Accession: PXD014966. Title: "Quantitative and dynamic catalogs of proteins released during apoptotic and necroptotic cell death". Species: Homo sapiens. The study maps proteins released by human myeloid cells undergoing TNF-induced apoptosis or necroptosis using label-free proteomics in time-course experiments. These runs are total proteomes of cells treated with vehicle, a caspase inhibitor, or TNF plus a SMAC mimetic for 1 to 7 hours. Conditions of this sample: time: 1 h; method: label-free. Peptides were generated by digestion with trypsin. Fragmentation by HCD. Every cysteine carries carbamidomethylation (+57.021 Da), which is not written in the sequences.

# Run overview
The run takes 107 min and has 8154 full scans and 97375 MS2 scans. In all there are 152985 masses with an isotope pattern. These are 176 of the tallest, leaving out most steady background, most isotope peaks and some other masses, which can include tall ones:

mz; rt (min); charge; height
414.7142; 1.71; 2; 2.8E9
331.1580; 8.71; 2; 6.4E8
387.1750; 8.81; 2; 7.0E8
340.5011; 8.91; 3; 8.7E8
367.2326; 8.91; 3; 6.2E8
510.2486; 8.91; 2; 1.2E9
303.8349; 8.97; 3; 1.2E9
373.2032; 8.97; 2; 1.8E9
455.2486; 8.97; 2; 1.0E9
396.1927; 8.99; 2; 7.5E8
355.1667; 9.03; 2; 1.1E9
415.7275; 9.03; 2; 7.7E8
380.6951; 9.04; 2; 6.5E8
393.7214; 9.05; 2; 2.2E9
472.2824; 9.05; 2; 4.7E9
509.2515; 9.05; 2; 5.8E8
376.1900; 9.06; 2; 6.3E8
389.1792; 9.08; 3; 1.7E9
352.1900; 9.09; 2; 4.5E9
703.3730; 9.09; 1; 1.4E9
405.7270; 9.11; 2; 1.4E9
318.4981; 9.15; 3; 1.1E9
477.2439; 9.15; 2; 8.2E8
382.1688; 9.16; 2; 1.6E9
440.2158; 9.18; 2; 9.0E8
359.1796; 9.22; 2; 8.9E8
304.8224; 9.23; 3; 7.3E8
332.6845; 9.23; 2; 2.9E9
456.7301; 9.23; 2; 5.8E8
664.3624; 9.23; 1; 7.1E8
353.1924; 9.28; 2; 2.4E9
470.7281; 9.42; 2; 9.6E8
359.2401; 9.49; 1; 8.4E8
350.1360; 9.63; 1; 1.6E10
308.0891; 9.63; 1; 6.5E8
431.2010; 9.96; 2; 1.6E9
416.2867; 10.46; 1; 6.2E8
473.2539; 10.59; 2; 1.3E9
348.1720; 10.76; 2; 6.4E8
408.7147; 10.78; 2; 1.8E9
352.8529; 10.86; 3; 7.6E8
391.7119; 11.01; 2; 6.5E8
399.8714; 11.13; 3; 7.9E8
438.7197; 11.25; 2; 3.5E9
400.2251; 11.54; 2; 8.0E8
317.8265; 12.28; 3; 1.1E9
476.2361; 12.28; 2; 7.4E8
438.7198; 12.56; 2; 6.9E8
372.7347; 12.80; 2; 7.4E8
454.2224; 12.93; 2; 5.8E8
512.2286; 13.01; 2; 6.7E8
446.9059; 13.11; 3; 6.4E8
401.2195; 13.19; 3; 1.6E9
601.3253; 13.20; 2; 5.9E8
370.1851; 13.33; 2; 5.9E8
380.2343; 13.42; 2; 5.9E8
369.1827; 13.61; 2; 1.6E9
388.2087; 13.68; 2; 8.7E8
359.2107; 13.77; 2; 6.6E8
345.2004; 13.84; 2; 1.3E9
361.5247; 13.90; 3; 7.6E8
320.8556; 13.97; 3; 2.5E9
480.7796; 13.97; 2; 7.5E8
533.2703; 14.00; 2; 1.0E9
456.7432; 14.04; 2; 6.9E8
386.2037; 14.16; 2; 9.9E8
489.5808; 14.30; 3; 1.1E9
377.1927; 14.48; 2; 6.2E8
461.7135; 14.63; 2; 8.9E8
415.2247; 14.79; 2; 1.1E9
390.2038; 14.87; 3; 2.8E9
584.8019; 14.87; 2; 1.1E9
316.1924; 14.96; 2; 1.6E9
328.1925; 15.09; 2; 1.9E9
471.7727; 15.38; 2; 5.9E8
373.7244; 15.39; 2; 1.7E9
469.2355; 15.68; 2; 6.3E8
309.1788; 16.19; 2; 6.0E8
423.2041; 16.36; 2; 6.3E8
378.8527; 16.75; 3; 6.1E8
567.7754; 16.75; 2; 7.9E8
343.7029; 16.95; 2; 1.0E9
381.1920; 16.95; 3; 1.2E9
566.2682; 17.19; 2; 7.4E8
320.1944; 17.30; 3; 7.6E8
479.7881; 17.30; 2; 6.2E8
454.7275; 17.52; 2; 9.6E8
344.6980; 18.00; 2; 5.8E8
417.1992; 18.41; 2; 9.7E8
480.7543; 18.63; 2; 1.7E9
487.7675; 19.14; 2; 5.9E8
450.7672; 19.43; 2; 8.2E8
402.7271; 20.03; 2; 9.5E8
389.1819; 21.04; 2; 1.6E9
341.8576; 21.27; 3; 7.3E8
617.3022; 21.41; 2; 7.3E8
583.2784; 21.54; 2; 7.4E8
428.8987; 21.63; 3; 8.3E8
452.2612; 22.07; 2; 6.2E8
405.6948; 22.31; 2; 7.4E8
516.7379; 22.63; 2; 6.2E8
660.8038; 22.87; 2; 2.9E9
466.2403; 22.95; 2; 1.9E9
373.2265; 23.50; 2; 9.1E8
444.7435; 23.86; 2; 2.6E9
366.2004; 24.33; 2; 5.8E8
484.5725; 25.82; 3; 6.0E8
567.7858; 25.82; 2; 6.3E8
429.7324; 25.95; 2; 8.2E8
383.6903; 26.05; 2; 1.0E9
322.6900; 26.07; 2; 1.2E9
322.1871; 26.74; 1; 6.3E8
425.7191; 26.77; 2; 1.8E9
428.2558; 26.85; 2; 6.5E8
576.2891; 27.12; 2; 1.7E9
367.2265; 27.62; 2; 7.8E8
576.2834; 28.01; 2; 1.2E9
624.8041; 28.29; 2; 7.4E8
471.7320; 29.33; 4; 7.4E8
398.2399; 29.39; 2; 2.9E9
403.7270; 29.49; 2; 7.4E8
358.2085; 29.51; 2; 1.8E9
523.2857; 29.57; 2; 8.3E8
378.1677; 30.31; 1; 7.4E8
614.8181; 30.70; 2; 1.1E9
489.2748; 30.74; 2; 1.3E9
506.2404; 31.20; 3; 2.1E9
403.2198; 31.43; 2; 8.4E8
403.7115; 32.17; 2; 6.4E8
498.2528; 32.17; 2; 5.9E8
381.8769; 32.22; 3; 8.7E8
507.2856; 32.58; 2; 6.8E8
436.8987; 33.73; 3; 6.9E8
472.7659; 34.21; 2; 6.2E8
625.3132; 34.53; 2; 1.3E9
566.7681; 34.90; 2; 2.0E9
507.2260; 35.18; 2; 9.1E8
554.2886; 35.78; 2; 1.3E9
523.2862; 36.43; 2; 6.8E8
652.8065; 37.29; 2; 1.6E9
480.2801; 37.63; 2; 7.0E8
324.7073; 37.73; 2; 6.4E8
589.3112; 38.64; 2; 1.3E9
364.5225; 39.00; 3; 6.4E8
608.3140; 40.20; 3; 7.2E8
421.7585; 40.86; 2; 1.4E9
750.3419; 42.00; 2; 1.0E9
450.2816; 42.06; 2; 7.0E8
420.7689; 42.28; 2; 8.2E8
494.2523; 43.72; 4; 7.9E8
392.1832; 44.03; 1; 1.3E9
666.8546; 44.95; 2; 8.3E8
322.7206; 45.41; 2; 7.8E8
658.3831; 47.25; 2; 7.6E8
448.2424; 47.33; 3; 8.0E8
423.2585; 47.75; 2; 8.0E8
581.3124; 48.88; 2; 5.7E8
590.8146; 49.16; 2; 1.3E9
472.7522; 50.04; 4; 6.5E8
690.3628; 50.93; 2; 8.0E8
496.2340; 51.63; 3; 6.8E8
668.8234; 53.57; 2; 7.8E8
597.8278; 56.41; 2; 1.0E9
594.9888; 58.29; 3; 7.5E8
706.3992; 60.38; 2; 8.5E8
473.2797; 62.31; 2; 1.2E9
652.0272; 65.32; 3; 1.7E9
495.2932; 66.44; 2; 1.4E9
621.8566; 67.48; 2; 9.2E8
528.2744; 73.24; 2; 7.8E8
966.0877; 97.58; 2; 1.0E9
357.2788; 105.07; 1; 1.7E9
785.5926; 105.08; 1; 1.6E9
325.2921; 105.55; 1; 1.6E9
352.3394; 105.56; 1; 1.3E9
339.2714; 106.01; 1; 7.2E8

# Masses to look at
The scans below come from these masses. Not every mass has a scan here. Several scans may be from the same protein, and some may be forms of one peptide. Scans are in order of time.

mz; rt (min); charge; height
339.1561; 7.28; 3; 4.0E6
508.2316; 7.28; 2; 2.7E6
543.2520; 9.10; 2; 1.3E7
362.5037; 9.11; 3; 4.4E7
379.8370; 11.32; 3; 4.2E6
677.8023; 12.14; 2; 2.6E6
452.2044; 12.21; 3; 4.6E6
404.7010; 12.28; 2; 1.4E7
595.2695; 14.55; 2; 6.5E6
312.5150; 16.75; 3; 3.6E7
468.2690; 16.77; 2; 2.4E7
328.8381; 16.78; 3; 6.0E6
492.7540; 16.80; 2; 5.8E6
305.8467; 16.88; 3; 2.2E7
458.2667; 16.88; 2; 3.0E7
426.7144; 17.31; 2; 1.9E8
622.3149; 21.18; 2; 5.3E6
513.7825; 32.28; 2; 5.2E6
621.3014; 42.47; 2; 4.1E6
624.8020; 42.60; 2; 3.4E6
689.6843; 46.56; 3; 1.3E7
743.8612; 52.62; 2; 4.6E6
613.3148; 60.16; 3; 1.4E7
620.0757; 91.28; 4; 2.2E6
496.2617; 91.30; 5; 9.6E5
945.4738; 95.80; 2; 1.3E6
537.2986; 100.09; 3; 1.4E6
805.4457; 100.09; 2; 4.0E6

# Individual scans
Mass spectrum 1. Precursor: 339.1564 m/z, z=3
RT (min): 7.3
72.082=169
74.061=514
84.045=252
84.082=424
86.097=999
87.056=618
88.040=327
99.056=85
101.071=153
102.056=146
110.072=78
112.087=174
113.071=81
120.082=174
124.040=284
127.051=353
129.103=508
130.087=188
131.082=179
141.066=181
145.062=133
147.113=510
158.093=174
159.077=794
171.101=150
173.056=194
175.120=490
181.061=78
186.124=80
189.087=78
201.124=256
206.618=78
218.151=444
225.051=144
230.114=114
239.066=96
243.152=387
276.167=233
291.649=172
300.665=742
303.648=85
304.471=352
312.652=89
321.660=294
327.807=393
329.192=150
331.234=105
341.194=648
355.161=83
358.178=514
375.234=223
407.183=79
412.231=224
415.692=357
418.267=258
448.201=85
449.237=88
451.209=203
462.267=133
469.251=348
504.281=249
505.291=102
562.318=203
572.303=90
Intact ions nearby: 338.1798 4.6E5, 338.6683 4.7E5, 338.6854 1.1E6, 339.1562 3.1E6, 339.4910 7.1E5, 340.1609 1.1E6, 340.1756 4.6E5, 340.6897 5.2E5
Interpreted peaks: 175.120 -> y1 +R; 329.192 -> y3 +GP; 243.152 -> y4^2+ +R; 300.665 -> y5^2+ +D; 358.178 -> y6^2+ +D; 415.692 -> y7^2+ +D; 451.209 -> y8^2+ +A; 407.183 -> y7-NH3^2+; 87.056 -> a1; 158.093 -> a2; 88.040 -> immonium D; 112.087 -> immonium R-NH3
Rank 1: NADDDRGPR
Est. probability: 0.99
Lower-ranked matches: none
Source protein: Eukaryotic translation initiation factor 3 subunit A (EIF3A, Q14152)

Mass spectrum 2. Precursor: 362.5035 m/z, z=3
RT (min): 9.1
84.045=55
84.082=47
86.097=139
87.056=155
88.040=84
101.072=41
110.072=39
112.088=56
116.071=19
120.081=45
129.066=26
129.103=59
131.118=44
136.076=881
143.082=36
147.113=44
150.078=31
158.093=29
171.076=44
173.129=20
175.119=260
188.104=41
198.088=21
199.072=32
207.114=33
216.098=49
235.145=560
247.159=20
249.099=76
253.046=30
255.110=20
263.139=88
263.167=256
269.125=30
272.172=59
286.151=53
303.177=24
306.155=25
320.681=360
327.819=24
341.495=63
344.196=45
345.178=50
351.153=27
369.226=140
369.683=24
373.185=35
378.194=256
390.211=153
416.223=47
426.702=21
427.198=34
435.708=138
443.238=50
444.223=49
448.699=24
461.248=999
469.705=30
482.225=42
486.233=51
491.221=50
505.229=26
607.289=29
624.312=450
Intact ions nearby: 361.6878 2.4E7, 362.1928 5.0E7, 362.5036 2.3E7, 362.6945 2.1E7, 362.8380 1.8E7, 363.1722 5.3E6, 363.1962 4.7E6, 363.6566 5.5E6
Interpreted peaks: 175.119 -> y1 +R; 272.172 -> y2 +P; 369.226 -> y3 +P; 263.167 -> y4^2+ +R; 320.681 -> y5^2+ +D; 378.194 -> y6^2+ +D; 435.708 -> y7^2+ +D; 486.233 -> y8^2+ +T; 216.098 -> b2 +NT; 158.093 -> y1-NH3; 369.683 -> y6-NH3^2+; 426.702 -> y7-H2O^2+; 427.198 -> y7-NH3^2+; 198.088 -> b2-H2O; 199.072 -> b2-NH3; 87.056 -> a1; 188.104 -> a2; 88.040 -> immonium D; 112.088 -> immonium R-NH3
Rank 1: NTDDDRPPR
Est. probability: 0.99
Lower-ranked matches: none
Source protein: Eukaryotic translation initiation factor 3 subunit A (EIF3A, Q14152)

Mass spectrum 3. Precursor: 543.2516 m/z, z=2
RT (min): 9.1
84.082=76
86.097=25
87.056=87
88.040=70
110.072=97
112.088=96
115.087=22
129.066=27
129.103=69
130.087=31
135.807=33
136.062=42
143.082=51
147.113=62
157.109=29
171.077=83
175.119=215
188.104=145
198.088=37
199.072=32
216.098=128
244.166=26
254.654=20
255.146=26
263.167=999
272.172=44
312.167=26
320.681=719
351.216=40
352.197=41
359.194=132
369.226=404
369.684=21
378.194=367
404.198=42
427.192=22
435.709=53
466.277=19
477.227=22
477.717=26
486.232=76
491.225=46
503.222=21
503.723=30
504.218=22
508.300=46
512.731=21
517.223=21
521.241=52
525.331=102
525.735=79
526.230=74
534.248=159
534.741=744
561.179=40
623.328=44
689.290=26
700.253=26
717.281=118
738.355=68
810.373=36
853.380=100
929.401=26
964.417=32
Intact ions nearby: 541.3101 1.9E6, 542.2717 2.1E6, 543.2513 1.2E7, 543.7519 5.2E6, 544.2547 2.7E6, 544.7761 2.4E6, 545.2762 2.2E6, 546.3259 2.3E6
Same neutral mass as scan 2, at another charge and at about the same time. The peaks in common include scan 2's y1, y2, y3, y4^2+, y5^2+, y6^2+, y7^2+ and y8^2+.
Interpreted peaks: 175.119 -> y1 +R; 272.172 -> y2 +P; 369.226 -> y3 +P; 525.331 -> y4 +R; 263.167 -> y4^2+; 320.681 -> y5^2+ +D; 378.194 -> y6^2+ +D; 435.709 -> y7^2+ +D; 486.232 -> y8^2+ +T; 216.098 -> b2 +NT; 561.179 -> b5 +DDD; 717.281 -> b6 +R; 157.109 -> y1-H2O; 255.146 -> y2-NH3; 351.216 -> y3-H2O; 352.197 -> y3-NH3; 508.300 -> y4-NH3; 254.654 -> y4-NH3^2+; 623.328 -> y5-NH3; 312.167 -> y5-NH3^2+; 738.355 -> y6-NH3; 369.684 -> y6-NH3^2+; 853.380 -> y7-NH3; 427.192 -> y7-NH3^2+; 477.227 -> y8-H2O^2+; 477.717 -> y8-NH3^2+; 198.088 -> b2-H2O; 199.072 -> b2-NH3; 700.253 -> b6-NH3; 87.056 -> a1; 188.104 -> a2; 689.290 -> a6; 534.248 -> precursor-H2O^2+; 534.741 -> precursor-NH3^2+; 88.040 -> immonium D; 112.088 -> immonium R-NH3
Rank 1: NTDDDRPPR
Est. probability: 0.99
Lower-ranked matches: none
Source protein: Eukaryotic translation initiation factor 3 subunit A (EIF3A, Q14152)

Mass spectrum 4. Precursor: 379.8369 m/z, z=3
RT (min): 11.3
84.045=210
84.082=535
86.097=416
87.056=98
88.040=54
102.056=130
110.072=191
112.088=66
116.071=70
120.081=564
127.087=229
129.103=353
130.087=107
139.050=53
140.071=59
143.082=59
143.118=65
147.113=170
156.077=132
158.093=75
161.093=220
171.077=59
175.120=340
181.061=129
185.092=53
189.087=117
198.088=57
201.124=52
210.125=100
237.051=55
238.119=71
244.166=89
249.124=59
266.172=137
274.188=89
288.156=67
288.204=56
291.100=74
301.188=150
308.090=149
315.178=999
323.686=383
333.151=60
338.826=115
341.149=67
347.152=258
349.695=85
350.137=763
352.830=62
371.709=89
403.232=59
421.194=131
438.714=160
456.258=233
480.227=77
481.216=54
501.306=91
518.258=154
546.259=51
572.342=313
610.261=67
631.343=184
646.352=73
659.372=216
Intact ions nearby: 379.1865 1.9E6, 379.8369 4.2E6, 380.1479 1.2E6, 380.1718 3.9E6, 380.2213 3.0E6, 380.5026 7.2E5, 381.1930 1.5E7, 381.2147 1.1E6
Interpreted peaks: 175.120 -> y1 +R; 266.172 -> y4^2+ +RLS; 323.686 -> y5^2+ +D; 438.714 -> y7^2+ +DD; 158.093 -> y1-NH3; 198.088 -> b2-CH4SO; 87.056 -> a1; 86.097 -> immonium L/I; 88.040 -> immonium D; 112.088 -> immonium R-NH3
Rank 1: NM(+15.99)DDDRLSR
Est. probability: 0.99
Lower-ranked matches: none
Source protein: Eukaryotic translation initiation factor 3 subunit A (EIF3A, Q14152)
Further peaks fit a co-eluting peptide: TSATVGPK, charge 2, m/z 380.71; its peaks: 147.113 -> y1; 189.087 -> b2; 244.166 -> y2; 301.188 -> y3; 501.306 -> y5; 572.342 -> y6; 659.372 -> y7

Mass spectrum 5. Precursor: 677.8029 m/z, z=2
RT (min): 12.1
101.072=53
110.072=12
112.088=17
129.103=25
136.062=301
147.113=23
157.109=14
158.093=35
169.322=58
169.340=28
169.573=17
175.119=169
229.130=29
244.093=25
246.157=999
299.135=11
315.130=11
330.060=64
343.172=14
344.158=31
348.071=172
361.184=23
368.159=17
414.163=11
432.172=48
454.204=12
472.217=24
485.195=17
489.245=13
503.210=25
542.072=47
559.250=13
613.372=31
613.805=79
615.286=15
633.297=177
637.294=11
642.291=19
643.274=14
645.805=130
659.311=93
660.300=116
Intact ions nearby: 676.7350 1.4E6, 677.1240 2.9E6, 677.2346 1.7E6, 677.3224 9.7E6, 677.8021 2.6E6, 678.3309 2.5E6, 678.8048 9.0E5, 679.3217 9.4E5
Interpreted peaks: none
Rank 1: no reliable match

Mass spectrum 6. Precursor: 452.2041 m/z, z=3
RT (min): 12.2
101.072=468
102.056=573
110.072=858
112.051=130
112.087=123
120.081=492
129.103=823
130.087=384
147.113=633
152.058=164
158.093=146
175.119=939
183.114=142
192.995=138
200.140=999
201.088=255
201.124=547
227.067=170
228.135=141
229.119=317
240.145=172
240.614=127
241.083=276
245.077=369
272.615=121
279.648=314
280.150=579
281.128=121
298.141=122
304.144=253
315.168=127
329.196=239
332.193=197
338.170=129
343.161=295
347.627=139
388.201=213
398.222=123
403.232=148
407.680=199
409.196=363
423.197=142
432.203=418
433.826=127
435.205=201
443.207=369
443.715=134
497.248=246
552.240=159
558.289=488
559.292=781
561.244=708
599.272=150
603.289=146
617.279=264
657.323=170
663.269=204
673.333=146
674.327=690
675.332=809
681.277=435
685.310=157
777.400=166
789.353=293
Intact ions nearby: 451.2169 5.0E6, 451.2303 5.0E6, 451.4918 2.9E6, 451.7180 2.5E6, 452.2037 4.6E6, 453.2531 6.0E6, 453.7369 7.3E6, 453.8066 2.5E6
Interpreted peaks: 147.113 -> y1 +K; 423.197 -> y3 +M(+15.99)E; 552.240 -> y4 +E; 681.277 -> y5 +E; 304.144 -> b2 +RM(+15.99); 432.203 -> b3 +Q; 561.244 -> b4 +E; 281.128 -> b4^2+; 674.327 -> b5 +I; 129.103 -> y1-H2O; 130.087 -> y1-NH3; 617.279 -> y5-CH4SO; 663.269 -> y5-H2O; 240.145 -> b2-CH4SO; 497.248 -> b4-CH4SO; 272.615 -> b4-NH3^2+; 101.072 -> immonium Q; 102.056 -> immonium E; 112.087 -> immonium R-NH3
Rank 1: RM(+15.99)QEIEEM(+15.99)EK
Est. probability: 0.99
Lower-ranked matches: none
Source protein: SRSF protein kinase 1 (SRPK1, Q96SB4)

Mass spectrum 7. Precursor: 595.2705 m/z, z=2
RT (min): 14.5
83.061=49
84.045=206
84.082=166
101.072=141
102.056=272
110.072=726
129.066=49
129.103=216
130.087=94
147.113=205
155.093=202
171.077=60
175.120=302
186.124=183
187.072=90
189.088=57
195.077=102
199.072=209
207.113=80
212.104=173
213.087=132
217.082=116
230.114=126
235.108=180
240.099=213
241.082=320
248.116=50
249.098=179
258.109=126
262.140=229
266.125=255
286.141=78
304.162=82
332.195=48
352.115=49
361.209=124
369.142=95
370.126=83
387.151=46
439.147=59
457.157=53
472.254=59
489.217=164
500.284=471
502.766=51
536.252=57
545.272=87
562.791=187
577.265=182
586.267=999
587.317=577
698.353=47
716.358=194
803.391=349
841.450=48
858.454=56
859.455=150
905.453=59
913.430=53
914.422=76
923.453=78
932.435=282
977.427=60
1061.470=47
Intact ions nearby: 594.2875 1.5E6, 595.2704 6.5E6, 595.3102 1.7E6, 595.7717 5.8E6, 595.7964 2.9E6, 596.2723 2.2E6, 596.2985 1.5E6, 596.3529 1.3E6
Interpreted peaks: 175.120 -> y1 +R; 304.162 -> y2 +E; 500.284 -> y4 +PV; 587.317 -> y5 +S; 716.358 -> y6 +E; 803.391 -> y7 +S; 932.435 -> y8 +E; 1061.470 -> y9 +E; 258.109 -> b2 +QE; 387.151 -> b3 +E; 698.353 -> y6-H2O; 914.422 -> y8-H2O; 240.099 -> b2-H2O; 241.082 -> b2-NH3; 369.142 -> b3-H2O; 370.126 -> b3-NH3; 457.157 -> b4-NH3; 101.072 -> a1; 230.114 -> a2; 586.267 -> precursor-H2O^2+; 189.088 -> internal-ES-CO; 199.072 -> internal-ES-H2O; 217.082 -> internal-ES; 84.045 -> immonium E-H2O; 102.056 -> immonium E
Rank 1: QEESESPVER
Est. probability: 0.99
Lower-ranked matches: none
Source protein: SRSF protein kinase 1 (SRPK1, Q96SB4)

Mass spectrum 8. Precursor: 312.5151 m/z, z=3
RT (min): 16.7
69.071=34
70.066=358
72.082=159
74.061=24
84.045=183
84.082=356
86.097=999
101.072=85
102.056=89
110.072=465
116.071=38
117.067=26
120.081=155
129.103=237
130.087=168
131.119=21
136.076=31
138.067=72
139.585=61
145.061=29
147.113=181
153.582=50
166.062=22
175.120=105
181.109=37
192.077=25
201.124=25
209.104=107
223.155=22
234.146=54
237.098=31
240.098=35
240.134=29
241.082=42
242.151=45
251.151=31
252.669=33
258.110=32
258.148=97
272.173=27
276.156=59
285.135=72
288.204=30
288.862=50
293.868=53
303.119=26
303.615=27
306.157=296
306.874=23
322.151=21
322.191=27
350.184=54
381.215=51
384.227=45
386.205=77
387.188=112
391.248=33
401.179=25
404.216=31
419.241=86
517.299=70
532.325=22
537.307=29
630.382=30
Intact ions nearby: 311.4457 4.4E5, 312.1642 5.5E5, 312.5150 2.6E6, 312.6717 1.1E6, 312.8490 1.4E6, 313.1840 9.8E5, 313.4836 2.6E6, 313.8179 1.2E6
Interpreted peaks: 147.113 -> y1 +K; 74.061 -> y1^2+; 276.156 -> y2 +E; 404.216 -> y3 +Q; 517.299 -> y4 +L; 630.382 -> y5 +I; 384.227 -> y6^2+ +H; 306.157 -> b3 +PAH; 153.582 -> b3^2+; 419.241 -> b4 +I; 532.325 -> b5 +L; 129.103 -> y1-H2O; 130.087 -> y1-NH3; 258.148 -> y2-H2O; 386.205 -> y3-H2O; 387.188 -> y3-NH3; 391.248 -> a4; 181.109 -> internal-AH-CO; 209.104 -> internal-AH; 223.155 -> internal-HI-CO; 240.098 -> internal-QE-H2O; 242.151 -> internal-LQ; 251.151 -> internal-HI; 258.110 -> internal-QE; 322.191 -> internal-AHI; 70.066 -> immonium P; 84.045 -> immonium E-H2O; 84.082 -> immonium K-NH3; 86.097 -> immonium L/I; 101.072 -> immonium Q; 102.056 -> immonium E; 110.072 -> immonium H
Rank 1: PAHILQEK
Est. probability: 0.99
Lower-ranked matches: none
Source protein: Eukaryotic translation initiation factor 3 subunit A (EIF3A, Q14152)

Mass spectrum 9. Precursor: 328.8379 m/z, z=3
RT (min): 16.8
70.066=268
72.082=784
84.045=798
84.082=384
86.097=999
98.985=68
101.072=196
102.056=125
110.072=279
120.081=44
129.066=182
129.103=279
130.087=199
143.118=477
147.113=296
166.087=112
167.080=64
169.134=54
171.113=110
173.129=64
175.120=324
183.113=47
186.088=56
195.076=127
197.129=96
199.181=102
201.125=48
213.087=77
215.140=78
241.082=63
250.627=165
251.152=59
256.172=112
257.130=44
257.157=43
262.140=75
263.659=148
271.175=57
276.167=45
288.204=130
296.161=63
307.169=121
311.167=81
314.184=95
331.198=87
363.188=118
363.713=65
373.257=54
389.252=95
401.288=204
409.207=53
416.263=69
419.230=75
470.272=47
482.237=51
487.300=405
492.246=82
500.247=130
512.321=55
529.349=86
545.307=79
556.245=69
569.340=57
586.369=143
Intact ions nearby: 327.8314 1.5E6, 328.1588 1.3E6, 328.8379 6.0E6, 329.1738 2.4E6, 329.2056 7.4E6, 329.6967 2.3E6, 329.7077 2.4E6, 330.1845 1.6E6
Interpreted peaks: 147.113 -> y1 +K; 363.188 -> y3 +SE; 500.247 -> y4 +H; 250.627 -> y4^2+; 307.169 -> y5^2+ +L; 363.713 -> y6^2+ +L; 129.103 -> y1-H2O; 130.087 -> y1-NH3; 482.237 -> y4-H2O; 419.230 -> y7-H2O^2+; 241.082 -> b2-H2O; 102.056 -> a1; 84.045 -> immonium E-H2O; 84.082 -> immonium K-NH3; 86.097 -> immonium L/I; 110.072 -> immonium H
Rank 1: EELLHSEK
Est. probability: 0.99
Lower-ranked matches: none
Source protein: Probable ATP-dependent RNA helicase DDX56 (DDX56, Q9NY93)

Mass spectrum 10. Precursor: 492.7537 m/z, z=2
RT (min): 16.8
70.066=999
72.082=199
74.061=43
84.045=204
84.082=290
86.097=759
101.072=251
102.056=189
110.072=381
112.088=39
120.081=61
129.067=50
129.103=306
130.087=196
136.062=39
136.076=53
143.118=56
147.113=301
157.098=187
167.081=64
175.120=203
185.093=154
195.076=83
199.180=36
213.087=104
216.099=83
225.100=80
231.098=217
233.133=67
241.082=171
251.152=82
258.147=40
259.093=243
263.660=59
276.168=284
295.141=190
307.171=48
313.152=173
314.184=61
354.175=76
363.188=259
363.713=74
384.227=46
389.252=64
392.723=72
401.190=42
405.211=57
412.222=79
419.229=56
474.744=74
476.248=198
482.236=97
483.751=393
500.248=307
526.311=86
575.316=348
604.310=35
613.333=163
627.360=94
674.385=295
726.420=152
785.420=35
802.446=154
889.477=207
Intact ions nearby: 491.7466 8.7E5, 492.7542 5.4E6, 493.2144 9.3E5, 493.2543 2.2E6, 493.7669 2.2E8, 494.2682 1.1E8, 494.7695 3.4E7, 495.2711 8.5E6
The same neutral mass as scan 9, in a different charge state and at about the same time. Shared peaks include scan 9's y1, y3, y4, y5^2+ and y6^2+.
Interpreted peaks: 147.113 -> y1 +K; 363.188 -> y3 +SE; 500.248 -> y4 +H; 613.333 -> y5 +L; 307.171 -> y5^2+; 726.420 -> y6 +L; 363.713 -> y6^2+; 259.093 -> b2 +EE; 129.103 -> y1-H2O; 130.087 -> y1-NH3; 258.147 -> y2-H2O; 482.236 -> y4-H2O; 419.229 -> y7-H2O^2+; 241.082 -> b2-H2O; 604.310 -> b5-H2O; 102.056 -> a1; 231.098 -> a2; 483.751 -> precursor-H2O^2+; 84.045 -> immonium E-H2O; 84.082 -> immonium K-NH3; 86.097 -> immonium L/I; 110.072 -> immonium H
Rank 1: EELLHSEK
Est. probability: 0.99
Lower-ranked matches: none
Source protein: Probable ATP-dependent RNA helicase DDX56 (DDX56, Q9NY93)

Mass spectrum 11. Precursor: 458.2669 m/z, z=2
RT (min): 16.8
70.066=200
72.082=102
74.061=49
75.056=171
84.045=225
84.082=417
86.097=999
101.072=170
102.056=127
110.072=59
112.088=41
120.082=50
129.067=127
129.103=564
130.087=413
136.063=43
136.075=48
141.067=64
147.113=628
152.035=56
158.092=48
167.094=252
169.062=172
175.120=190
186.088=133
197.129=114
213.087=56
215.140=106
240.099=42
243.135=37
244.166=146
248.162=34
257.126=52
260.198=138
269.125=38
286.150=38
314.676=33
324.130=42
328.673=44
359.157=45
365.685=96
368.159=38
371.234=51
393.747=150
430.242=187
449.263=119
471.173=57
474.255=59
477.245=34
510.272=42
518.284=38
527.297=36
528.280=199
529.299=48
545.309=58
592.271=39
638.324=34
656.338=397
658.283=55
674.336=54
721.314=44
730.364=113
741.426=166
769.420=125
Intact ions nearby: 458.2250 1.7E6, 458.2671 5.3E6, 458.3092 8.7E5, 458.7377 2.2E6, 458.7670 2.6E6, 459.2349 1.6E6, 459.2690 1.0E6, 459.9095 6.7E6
Interpreted peaks: 147.113 -> y1 +K; 260.198 -> y2 +I; 393.747 -> y6^2+; 286.150 -> b2 +ER; 528.280 -> b4 +LE; 656.338 -> b5 +Q; 328.673 -> b5^2+; 769.420 -> b6 +I; 129.103 -> y1-H2O; 130.087 -> y1-NH3; 269.125 -> b2-NH3; 510.272 -> b4-H2O; 638.324 -> b5-H2O; 102.056 -> a1; 741.426 -> a6; 449.263 -> precursor-H2O^2+; 215.140 -> internal-LE-CO; 243.135 -> internal-LE; 527.297 -> internal-RLEQ; 84.045 -> immonium E-H2O; 84.082 -> immonium K-NH3; 86.097 -> immonium L/I; 101.072 -> immonium Q; 112.088 -> immonium R-NH3
Rank 1: ERLEQIK
Est. probability: 0.75
Lower-ranked matches: ELREQLK (prob. 0.20)
Source protein: Eukaryotic translation initiation factor 3 subunit A (EIF3A, Q14152), if the peptide is right

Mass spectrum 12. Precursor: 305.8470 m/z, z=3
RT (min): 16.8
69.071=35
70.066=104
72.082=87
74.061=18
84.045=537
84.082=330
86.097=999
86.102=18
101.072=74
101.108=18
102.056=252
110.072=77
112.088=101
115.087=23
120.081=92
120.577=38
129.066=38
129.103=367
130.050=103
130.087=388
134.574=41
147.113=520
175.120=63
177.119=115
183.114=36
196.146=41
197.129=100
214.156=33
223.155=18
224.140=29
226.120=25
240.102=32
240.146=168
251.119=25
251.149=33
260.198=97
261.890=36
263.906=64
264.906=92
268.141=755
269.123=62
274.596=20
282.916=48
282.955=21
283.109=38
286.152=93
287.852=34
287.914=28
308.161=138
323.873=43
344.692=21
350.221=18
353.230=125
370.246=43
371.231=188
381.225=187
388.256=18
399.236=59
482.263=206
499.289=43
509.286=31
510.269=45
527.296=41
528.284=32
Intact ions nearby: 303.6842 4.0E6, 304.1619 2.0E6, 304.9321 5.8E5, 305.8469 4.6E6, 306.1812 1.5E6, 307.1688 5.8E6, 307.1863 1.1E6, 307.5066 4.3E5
Interpreted peaks: 147.113 -> y1 +K; 74.061 -> y1^2+; 260.198 -> y2 +I; 388.256 -> y3 +Q; 286.152 -> b2 +ER; 399.236 -> b3 +L; 528.284 -> b4 +E; 129.103 -> y1-H2O; 130.087 -> y1-NH3; 370.246 -> y3-H2O; 371.231 -> y3-NH3; 499.289 -> y4-H2O; 268.141 -> b2-H2O; 269.123 -> b2-NH3; 134.574 -> b2-H2O^2+; 381.225 -> b3-H2O; 510.269 -> b4-H2O; 102.056 -> a1; 527.296 -> internal-RLEQ; 84.045 -> immonium E-H2O; 84.082 -> immonium K-NH3; 86.097 -> immonium L/I; 101.072 -> immonium Q; 101.108 -> immonium K; 112.088 -> immonium R-NH3
Rank 1: ERLEQIK
Est. probability: 0.98
Lower-ranked matches: none
Source protein: Eukaryotic translation initiation factor 3 subunit A (EIF3A, Q14152)

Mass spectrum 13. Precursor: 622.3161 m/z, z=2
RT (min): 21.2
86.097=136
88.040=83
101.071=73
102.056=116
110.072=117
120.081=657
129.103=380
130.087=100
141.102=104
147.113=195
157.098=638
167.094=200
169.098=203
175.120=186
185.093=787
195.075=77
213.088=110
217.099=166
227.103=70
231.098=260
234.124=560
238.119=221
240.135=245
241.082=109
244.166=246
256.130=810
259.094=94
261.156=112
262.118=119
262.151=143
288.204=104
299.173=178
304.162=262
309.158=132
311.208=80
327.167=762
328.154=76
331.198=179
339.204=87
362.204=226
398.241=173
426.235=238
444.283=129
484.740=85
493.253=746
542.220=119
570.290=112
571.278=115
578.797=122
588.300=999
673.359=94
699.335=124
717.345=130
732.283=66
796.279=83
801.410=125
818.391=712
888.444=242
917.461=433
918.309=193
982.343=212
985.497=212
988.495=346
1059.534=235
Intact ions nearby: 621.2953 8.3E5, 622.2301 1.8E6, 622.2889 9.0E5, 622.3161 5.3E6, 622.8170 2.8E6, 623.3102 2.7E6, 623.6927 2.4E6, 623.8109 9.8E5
Interpreted peaks: 147.113 -> y1 +K; 261.156 -> y2 +N; 362.204 -> y3 +T; 588.300 -> y5 +PE; 717.345 -> y6 +E; 818.391 -> y7 +T; 917.461 -> y8 +V; 988.495 -> y9 +A; 1059.534 -> y10 +A; 578.797 -> y11^2+ +P; 185.093 -> b2 +SP; 256.130 -> b3 +A; 327.167 -> b4 +A; 426.235 -> b5 +V; 129.103 -> y1-H2O; 130.087 -> y1-NH3; 570.290 -> y5-H2O; 571.278 -> y5-NH3; 699.335 -> y6-H2O; 238.119 -> b3-H2O; 309.158 -> b4-H2O; 157.098 -> a2; 299.173 -> a4; 398.241 -> a5; 141.102 -> internal-PA-CO; 169.098 -> internal-PA; 213.088 -> internal-TE-H2O; 227.103 -> internal-EP; 231.098 -> internal-TE; 240.135 -> internal-PAA; 328.154 -> internal-TEP; 339.204 -> internal-PAAV; 102.056 -> immonium E
Rank 1: SPAAVTEPETNK
Est. probability: 0.90
Lower-ranked matches: none
Source protein: Katanin p60 ATPase-containing subunit A1 (KATNA1, O75449)
Further peaks fit a co-eluting peptide: EEPSQNDISPK, charge 2, m/z 622.30; its peaks: 244.166 -> y2; 259.094 -> b2; 331.198 -> y3; 444.283 -> y4; 801.410 -> y7; 888.444 -> y8; 985.497 -> y9

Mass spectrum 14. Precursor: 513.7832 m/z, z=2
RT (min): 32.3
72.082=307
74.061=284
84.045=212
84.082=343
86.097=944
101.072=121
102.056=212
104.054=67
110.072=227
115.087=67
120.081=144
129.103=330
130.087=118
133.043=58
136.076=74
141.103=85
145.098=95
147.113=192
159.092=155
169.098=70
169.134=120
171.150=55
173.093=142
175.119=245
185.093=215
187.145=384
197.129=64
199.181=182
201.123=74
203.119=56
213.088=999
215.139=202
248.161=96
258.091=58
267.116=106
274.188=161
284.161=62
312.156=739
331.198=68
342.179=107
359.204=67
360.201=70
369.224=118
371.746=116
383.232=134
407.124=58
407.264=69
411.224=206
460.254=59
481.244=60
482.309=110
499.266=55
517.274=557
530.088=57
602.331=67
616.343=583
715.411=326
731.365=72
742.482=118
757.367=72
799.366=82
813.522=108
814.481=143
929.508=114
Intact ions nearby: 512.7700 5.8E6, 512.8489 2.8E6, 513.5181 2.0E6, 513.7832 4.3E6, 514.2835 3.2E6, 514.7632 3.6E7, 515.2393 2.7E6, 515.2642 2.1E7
Interpreted peaks: 175.119 -> y1 +R; 359.204 -> y3 +PS; 460.254 -> y4 +T; 517.274 -> y5 +G; 616.343 -> y6 +V; 715.411 -> y7 +V; 814.481 -> y8 +V; 929.508 -> y9 +D; 213.088 -> b2 +PD; 312.156 -> b3 +V; 411.224 -> b4 +V; 342.179 -> y3-NH3; 499.266 -> y5-H2O; 185.093 -> a2; 284.161 -> a3; 383.232 -> a4; 72.082 -> immonium V; 74.061 -> immonium T
Rank 1: PDVVVGTPSR
Est. probability: 0.99
Lower-ranked matches: none
Source protein: Probable ATP-dependent RNA helicase DDX56 (DDX56, Q9NY93)

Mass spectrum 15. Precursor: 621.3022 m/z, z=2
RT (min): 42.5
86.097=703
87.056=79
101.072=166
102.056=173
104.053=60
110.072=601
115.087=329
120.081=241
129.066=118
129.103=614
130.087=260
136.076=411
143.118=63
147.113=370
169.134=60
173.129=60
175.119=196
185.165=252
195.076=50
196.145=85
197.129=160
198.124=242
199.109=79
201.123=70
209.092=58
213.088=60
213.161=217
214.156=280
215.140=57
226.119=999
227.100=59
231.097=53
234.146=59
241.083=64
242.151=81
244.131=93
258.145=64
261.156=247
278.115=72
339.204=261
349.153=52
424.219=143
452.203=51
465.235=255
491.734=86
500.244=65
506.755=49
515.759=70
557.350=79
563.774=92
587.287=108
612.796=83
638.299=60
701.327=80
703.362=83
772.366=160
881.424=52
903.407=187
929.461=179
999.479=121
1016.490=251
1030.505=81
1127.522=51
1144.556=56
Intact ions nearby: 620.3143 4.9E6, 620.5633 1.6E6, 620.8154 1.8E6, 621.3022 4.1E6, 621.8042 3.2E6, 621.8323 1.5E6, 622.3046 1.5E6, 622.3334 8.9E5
Interpreted peaks: 147.113 -> y1 +K; 261.156 -> y2 +N; 424.219 -> y3 +Y; 587.287 -> y4 +Y; 701.327 -> y5 +N; 772.366 -> y6 +A; 903.407 -> y7 +M; 452.203 -> y7^2+; 1016.490 -> y8 +L; 1144.556 -> y9 +Q; 226.119 -> b2 +PQ; 339.204 -> b3 +L; 129.103 -> y1-H2O; 130.087 -> y1-NH3; 244.131 -> y2-NH3; 1127.522 -> y9-NH3; 209.092 -> b2-NH3; 638.299 -> b6-NH3; 198.124 -> a2; 612.796 -> precursor-NH3^2+; 214.156 -> internal-QL-CO; 242.151 -> internal-QL; 278.115 -> internal-NY; 349.153 -> internal-ANY; 86.097 -> immonium L/I; 87.056 -> immonium N; 101.072 -> immonium Q; 104.053 -> immonium M; 136.076 -> immonium Y
Rank 1: PQLMANYYNK
Est. probability: 0.99
Lower-ranked matches: none
Source protein: Eukaryotic translation initiation factor 3 subunit A (EIF3A, Q14152)

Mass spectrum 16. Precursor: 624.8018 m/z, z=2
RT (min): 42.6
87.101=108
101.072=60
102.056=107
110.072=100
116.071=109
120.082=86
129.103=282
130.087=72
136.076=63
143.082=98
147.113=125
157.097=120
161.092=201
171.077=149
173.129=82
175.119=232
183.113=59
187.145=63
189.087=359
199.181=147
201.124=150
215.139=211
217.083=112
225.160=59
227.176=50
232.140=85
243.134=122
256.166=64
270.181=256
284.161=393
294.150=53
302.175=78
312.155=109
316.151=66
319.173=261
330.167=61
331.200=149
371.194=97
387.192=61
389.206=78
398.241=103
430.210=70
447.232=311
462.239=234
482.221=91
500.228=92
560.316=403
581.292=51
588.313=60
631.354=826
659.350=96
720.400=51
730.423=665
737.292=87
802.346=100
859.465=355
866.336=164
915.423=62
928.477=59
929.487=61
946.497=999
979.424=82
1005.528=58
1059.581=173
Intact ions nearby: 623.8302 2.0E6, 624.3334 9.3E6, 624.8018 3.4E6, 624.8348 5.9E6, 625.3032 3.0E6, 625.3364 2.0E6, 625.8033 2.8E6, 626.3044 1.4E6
Interpreted peaks: 147.113 -> y1 +K; 294.150 -> y2 +M(+15.99); 462.239 -> y4 +PA; 737.292 -> y6 +CD; 866.336 -> y7 +E; 979.424 -> y8 +I; 157.097 -> b2 +GV; 270.181 -> b3 +L; 130.087 -> y1-NH3; 398.241 -> y4-CH4SO; 802.346 -> y7-CH4SO; 915.423 -> y8-CH4SO; 129.103 -> a2; 102.056 -> immonium E
Rank 1: GVLIECDPAM(+15.99)K
Est. probability: 0.90
Lower-ranked matches: none
Source protein: General transcription factor IIH subunit 5 (GTF2H5, Q6ZYL4)

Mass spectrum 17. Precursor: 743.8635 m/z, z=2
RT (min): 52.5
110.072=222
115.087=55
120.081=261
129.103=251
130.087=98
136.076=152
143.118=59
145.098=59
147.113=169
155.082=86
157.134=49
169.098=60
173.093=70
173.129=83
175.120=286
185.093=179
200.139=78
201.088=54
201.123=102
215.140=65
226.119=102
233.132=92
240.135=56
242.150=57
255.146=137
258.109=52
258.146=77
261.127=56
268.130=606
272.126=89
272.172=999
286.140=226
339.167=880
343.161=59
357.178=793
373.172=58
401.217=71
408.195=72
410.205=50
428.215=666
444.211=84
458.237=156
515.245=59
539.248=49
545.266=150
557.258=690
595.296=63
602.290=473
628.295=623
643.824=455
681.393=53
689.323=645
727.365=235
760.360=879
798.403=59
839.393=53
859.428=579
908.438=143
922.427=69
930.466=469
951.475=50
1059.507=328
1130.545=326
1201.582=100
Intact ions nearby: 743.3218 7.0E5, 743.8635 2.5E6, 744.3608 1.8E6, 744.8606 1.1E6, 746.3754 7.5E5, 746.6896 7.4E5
Interpreted peaks: 175.120 -> y1 +R; 272.172 -> y2 +P; 401.217 -> y3 +E; 458.237 -> y4 +G; 545.266 -> y5 +S; 602.290 -> y6 +G; 689.323 -> y7 +S; 760.360 -> y8 +A; 859.428 -> y9 +V; 930.466 -> y10 +A; 1059.507 -> y11 +E; 1130.545 -> y12 +A; 1201.582 -> y13 +A; 185.093 -> b2 +(+42.01)-AA; 286.140 -> b3 +T; 357.178 -> b4 +A; 428.215 -> b5 +A; 557.258 -> b6 +E; 628.295 -> b7 +A; 727.365 -> b8 +V; 798.403 -> b9 +A; 255.146 -> y2-NH3; 268.130 -> b3-H2O; 339.167 -> b4-H2O; 410.205 -> b5-H2O; 539.248 -> b6-H2O; 258.146 -> a3; 145.098 -> internal-AT-CO; 155.082 -> internal-AT-H2O; 173.093 -> internal-AT; 201.088 -> internal-AE; 242.150 -> internal-AVA; 272.126 -> internal-AAE; 343.161 -> internal-AAEA; 373.172 -> internal-TAAE
Rank 1: (+42.01)-AATAAEAVASGSGEPR
Est. probability: 0.99
Lower-ranked matches: none
Source protein: Hypoxia-inducible factor 1-alpha inhibitor (HIF1AN, Q9NWT6)

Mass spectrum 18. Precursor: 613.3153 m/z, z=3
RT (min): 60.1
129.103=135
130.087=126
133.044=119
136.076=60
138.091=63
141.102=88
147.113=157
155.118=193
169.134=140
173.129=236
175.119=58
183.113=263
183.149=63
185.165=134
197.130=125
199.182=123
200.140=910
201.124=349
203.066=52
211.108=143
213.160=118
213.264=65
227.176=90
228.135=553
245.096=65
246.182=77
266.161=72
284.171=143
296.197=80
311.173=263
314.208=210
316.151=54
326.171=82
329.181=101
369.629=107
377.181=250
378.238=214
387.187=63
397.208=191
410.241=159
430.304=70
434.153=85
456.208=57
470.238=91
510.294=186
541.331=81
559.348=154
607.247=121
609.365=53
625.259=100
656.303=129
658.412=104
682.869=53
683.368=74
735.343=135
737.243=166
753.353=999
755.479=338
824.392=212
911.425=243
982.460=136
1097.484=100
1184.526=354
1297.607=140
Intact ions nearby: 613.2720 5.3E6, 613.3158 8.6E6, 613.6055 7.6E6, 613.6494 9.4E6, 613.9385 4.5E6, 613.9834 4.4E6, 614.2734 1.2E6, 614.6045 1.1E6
Interpreted peaks: 147.113 -> y1 +K; 284.171 -> y2 +H; 470.238 -> y4 +GE; 656.303 -> y6 +GE; 753.353 -> y7 +P; 377.181 -> y7^2+; 824.392 -> y8 +A; 911.425 -> y9 +S; 982.460 -> y10 +A; 1097.484 -> y11 +D; 1184.526 -> y12 +S; 1297.607 -> y13 +L; 228.135 -> b2 +NL; 329.181 -> b3 +T; 541.331 -> b5 +VI; 129.103 -> y1-H2O; 130.087 -> y1-NH3; 266.161 -> y2-H2O; 735.343 -> y7-H2O; 211.108 -> b2-NH3; 311.173 -> b3-H2O; 410.241 -> b4-H2O; 200.140 -> a2; 173.129 -> internal-TV-CO; 183.113 -> internal-TV-H2O; 185.165 -> internal-VI-CO; 199.182 -> internal-IL-CO; 201.124 -> internal-TV; 203.066 -> internal-SD; 213.160 -> internal-VI; 227.176 -> internal-IL; 296.197 -> internal-LTV-H2O; 314.208 -> internal-LTV; 316.151 -> internal-LSD; 387.187 -> internal-LSDA; 607.247 -> internal-PGEGEH
Rank 1: NLTVILSDASAPGEGEHK
Est. probability: 0.99
Lower-ranked matches: none
Source protein: 5'-3' exoribonuclease 2 (XRN2, Q9H0D6)

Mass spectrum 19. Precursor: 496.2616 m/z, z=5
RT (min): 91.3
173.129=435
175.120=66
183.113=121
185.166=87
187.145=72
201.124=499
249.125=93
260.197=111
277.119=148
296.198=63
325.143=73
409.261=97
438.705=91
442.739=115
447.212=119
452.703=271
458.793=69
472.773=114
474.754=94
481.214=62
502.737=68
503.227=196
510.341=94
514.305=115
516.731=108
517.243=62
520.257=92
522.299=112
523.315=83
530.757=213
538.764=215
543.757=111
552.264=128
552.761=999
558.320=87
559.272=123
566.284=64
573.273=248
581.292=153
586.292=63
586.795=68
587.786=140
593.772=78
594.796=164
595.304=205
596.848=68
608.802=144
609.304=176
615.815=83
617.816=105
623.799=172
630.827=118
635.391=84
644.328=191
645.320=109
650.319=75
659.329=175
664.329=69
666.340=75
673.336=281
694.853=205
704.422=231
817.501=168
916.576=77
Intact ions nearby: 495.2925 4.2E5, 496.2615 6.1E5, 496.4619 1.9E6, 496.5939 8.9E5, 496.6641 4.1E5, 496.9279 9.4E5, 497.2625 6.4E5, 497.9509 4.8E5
Interpreted peaks: 260.197 -> y2 +LK; 187.145 -> y3^2+ +L; 510.341 -> y4 +H; 704.422 -> y6 +GH; 817.501 -> y7 +L; 409.261 -> y7^2+; 916.576 -> y8 +V; 458.793 -> y8^2+; 523.315 -> y9^2+ +E; 596.848 -> y10^2+ +F; 201.124 -> b2 +IS; 520.257 -> b10^2+; 593.772 -> b11^2+ +M(+15.99); 514.305 -> y9-H2O^2+; 183.113 -> b2-H2O; 173.129 -> a2
Rank 1: ISGVNGTHICM(+15.99)VFEVLGHHLLK
Est. probability: 0.99
Lower-ranked matches: none
Source protein: SRSF protein kinase 1 (SRPK1, Q96SB4)

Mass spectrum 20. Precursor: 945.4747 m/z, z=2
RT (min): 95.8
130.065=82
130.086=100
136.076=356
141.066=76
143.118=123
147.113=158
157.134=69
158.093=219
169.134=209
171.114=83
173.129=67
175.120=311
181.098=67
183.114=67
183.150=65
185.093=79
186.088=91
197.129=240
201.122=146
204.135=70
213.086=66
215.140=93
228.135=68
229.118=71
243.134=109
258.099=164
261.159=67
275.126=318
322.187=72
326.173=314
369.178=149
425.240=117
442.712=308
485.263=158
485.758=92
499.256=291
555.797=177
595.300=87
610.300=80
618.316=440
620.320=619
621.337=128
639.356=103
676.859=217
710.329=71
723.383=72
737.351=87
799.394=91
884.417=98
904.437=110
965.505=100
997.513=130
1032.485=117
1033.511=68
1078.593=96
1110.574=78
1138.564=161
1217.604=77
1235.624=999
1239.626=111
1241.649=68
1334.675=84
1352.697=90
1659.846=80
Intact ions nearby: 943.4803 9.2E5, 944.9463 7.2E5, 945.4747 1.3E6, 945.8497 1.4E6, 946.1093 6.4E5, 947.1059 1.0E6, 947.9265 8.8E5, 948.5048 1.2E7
Interpreted peaks: 147.113 -> y1 +K; 204.135 -> y2 +G; 639.356 -> y6; 799.394 -> y7 +C; 1138.564 -> y10 +PEL; 1235.624 -> y11 +P; 618.316 -> y11^2+; 1334.675 -> y12 +V; 1659.846 -> y15 +PVE; 130.086 -> y1-NH3; 485.263 -> y5-NH3; 1217.604 -> y11-H2O; 213.086 -> b2-H2O; 326.173 -> internal-EPV; 425.240 -> internal-PVEV
Rank 1: TEPVEVPPELCHGIQGK
Est. probability: 0.99
Lower-ranked matches: none
Source protein: 5'-3' exoribonuclease 2 (XRN2, Q9H0D6)

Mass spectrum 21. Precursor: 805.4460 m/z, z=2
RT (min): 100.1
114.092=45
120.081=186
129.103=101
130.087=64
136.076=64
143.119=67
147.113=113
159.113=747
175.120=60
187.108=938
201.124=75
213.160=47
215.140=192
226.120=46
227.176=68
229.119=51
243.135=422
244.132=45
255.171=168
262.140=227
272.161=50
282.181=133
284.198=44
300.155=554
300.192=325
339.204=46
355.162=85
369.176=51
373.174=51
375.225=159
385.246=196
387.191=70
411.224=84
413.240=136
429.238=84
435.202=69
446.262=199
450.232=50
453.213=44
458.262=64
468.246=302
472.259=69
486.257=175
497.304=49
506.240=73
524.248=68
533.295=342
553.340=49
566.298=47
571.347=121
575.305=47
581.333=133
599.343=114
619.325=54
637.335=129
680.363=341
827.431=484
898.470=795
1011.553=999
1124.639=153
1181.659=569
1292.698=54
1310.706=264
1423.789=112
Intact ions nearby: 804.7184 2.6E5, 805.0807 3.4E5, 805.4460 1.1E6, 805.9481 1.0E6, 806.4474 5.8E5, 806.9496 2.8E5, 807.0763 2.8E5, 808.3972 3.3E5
Interpreted peaks: 147.113 -> y1 +K; 262.140 -> y2 +D; 375.225 -> y3 +L; 446.262 -> y4 +A; 533.295 -> y5 +S; 680.363 -> y6 +F; 827.431 -> y7 +F; 898.470 -> y8 +A; 1011.553 -> y9 +I; 1124.639 -> y10 +I; 1181.659 -> y11 +G; 1310.706 -> y12 +E; 1423.789 -> y13 +L; 187.108 -> b2 +SV; 300.192 -> b3 +L; 429.238 -> b4 +E; 486.257 -> b5 +G; 599.343 -> b6 +I; 129.103 -> y1-H2O; 130.087 -> y1-NH3; 244.132 -> y2-H2O; 1292.698 -> y12-H2O; 282.181 -> b3-H2O; 411.224 -> b4-H2O; 468.246 -> b5-H2O; 581.333 -> b6-H2O; 159.113 -> a2; 458.262 -> a5; 571.347 -> a6; 201.124 -> internal-LD-CO; 213.160 -> internal-VL; 215.140 -> internal-LE-CO; 227.176 -> internal-II; 229.119 -> internal-LD; 243.135 -> internal-LE; 272.161 -> internal-SAL; 284.198 -> internal-GII; 300.155 -> internal-LEG; 387.191 -> internal-SALD; 413.240 -> internal-LEGI; 453.213 -> internal-AFFS; 120.081 -> immonium F
Rank 1: SVLEGIIAFFSALDK
Est. probability: 0.99
Lower-ranked matches: none
Source protein: Fanconi anemia group I protein (FANCI, Q9NVI1)

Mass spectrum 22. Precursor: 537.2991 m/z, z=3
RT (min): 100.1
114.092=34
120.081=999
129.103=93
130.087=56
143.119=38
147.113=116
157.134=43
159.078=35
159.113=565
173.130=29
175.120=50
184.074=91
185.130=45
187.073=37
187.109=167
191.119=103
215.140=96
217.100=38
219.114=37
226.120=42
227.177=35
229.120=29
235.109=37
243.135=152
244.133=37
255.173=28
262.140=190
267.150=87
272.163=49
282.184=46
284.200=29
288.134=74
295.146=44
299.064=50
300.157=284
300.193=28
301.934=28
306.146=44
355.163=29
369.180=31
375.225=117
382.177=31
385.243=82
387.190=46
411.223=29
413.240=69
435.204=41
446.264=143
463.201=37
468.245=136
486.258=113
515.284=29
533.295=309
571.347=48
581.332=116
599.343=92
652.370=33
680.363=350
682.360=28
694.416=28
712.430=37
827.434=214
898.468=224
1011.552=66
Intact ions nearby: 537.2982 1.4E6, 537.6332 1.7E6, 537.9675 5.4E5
The same neutral mass as scan 21, in a different charge state and at about the same time. Recurring here: that scan's y2, y3, y4, y5, y6, y7, y8 and y9.
Interpreted peaks: 147.113 -> y1 +K; 262.140 -> y2 +D; 375.225 -> y3 +L; 446.264 -> y4 +A; 533.295 -> y5 +S; 267.150 -> y5^2+; 680.363 -> y6 +F; 827.434 -> y7 +F; 898.468 -> y8 +A; 1011.552 -> y9 +I; 187.109 -> b2 +SV; 300.193 -> b3 +L; 486.258 -> b5 +EG; 599.343 -> b6 +I; 712.430 -> b7 +I; 129.103 -> y1-H2O; 130.087 -> y1-NH3; 244.133 -> y2-H2O; 515.284 -> y5-H2O; 282.184 -> b3-H2O; 411.223 -> b4-H2O; 468.245 -> b5-H2O; 581.332 -> b6-H2O; 694.416 -> b7-H2O; 159.113 -> a2; 571.347 -> a6; 157.134 -> internal-IA-CO; 159.078 -> internal-SA; 185.130 -> internal-IA; 187.073 -> internal-EG; 191.119 -> internal-AF-CO; 215.140 -> internal-LE-CO; 217.100 -> internal-FS-H2O; 219.114 -> internal-AF; 227.177 -> internal-II; 229.120 -> internal-LD; 235.109 -> internal-FS; 243.135 -> internal-LE; 272.163 -> internal-SAL; 284.200 -> internal-GII; 288.134 -> internal-FSA-H2O; 295.146 -> internal-FF; 300.157 -> internal-LEG; 306.146 -> internal-FSA; 382.177 -> internal-FFS; 387.190 -> internal-SALD; 413.240 -> internal-LEGI; 120.081 -> immonium F
Rank 1: SVLEGIIAFFSALDK
Est. probability: 0.99
Lower-ranked matches: none
Source protein: Fanconi anemia group I protein (FANCI, Q9NVI1)

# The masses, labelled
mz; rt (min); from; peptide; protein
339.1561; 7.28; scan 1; NADDDRGPR; EIF3A
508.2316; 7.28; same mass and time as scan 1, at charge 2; NADDDRGPR; EIF3A
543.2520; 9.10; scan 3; NTDDDRPPR; EIF3A
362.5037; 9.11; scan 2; NTDDDRPPR; EIF3A
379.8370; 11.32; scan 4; NM(+15.99)DDDRLSR; EIF3A
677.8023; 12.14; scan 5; not assigned; -
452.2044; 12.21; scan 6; RM(+15.99)QEIEEM(+15.99)EK; SRPK1
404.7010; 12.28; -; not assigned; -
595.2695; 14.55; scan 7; QEESESPVER; SRPK1
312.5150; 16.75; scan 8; PAHILQEK; EIF3A
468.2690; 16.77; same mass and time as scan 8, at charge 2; PAHILQEK; EIF3A
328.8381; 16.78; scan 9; EELLHSEK; DDX56
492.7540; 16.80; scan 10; EELLHSEK; DDX56
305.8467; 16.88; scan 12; ERLEQIK; EIF3A
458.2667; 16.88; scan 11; ERLEQIK (uncertain); EIF3A, if the peptide is right
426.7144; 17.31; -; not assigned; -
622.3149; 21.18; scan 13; SPAAVTEPETNK; KATNA1
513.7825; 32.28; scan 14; PDVVVGTPSR; DDX56
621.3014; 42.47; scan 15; PQLMANYYNK; EIF3A
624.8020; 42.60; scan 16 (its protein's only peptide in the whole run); GVLIECDPAM(+15.99)K; GTF2H5 (rests on one peptide)
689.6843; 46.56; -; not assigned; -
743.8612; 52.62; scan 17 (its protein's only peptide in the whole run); (+42.01)-AATAAEAVASGSGEPR; HIF1AN (rests on one peptide)
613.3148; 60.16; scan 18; NLTVILSDASAPGEGEHK; XRN2
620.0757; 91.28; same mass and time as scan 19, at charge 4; ISGVNGTHICM(+15.99)VFEVLGHHLLK; SRPK1
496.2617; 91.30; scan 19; ISGVNGTHICM(+15.99)VFEVLGHHLLK; SRPK1
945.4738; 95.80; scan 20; TEPVEVPPELCHGIQGK; XRN2
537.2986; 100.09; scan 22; SVLEGIIAFFSALDK; FANCI
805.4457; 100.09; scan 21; SVLEGIIAFFSALDK; FANCI

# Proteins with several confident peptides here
- Scans 1, 2, 3, 4, 8, 12 and 15: 6 peptides of Eukaryotic translation initiation factor 3 subunit A (EIF3A, Q14152). These scans cover residues 269-278, 539-546, 638-644, 991-999, 1062-1070 and 1142-1150 of its 1382 residues. Scan 11 may belong here too.
- Scans 6, 7 and 19: 3 peptides of SRSF protein kinase 1 (SRPK1, Q96SB4). These scans cover residues 153-174, 285-294 and 306-315 of its 655 residues.
- Scans 9, 10 and 14: 2 peptides of Probable ATP-dependent RNA helicase DDX56 (DDX56, Q9NY93). These scans cover residues 135-144 and 452-459 of its 547 residues.
- Scans 18 and 20: 2 peptides of 5'-3' exoribonuclease 2 (XRN2, Q9H0D6). These scans cover residues 190-207 and 705-721 of its 950 residues.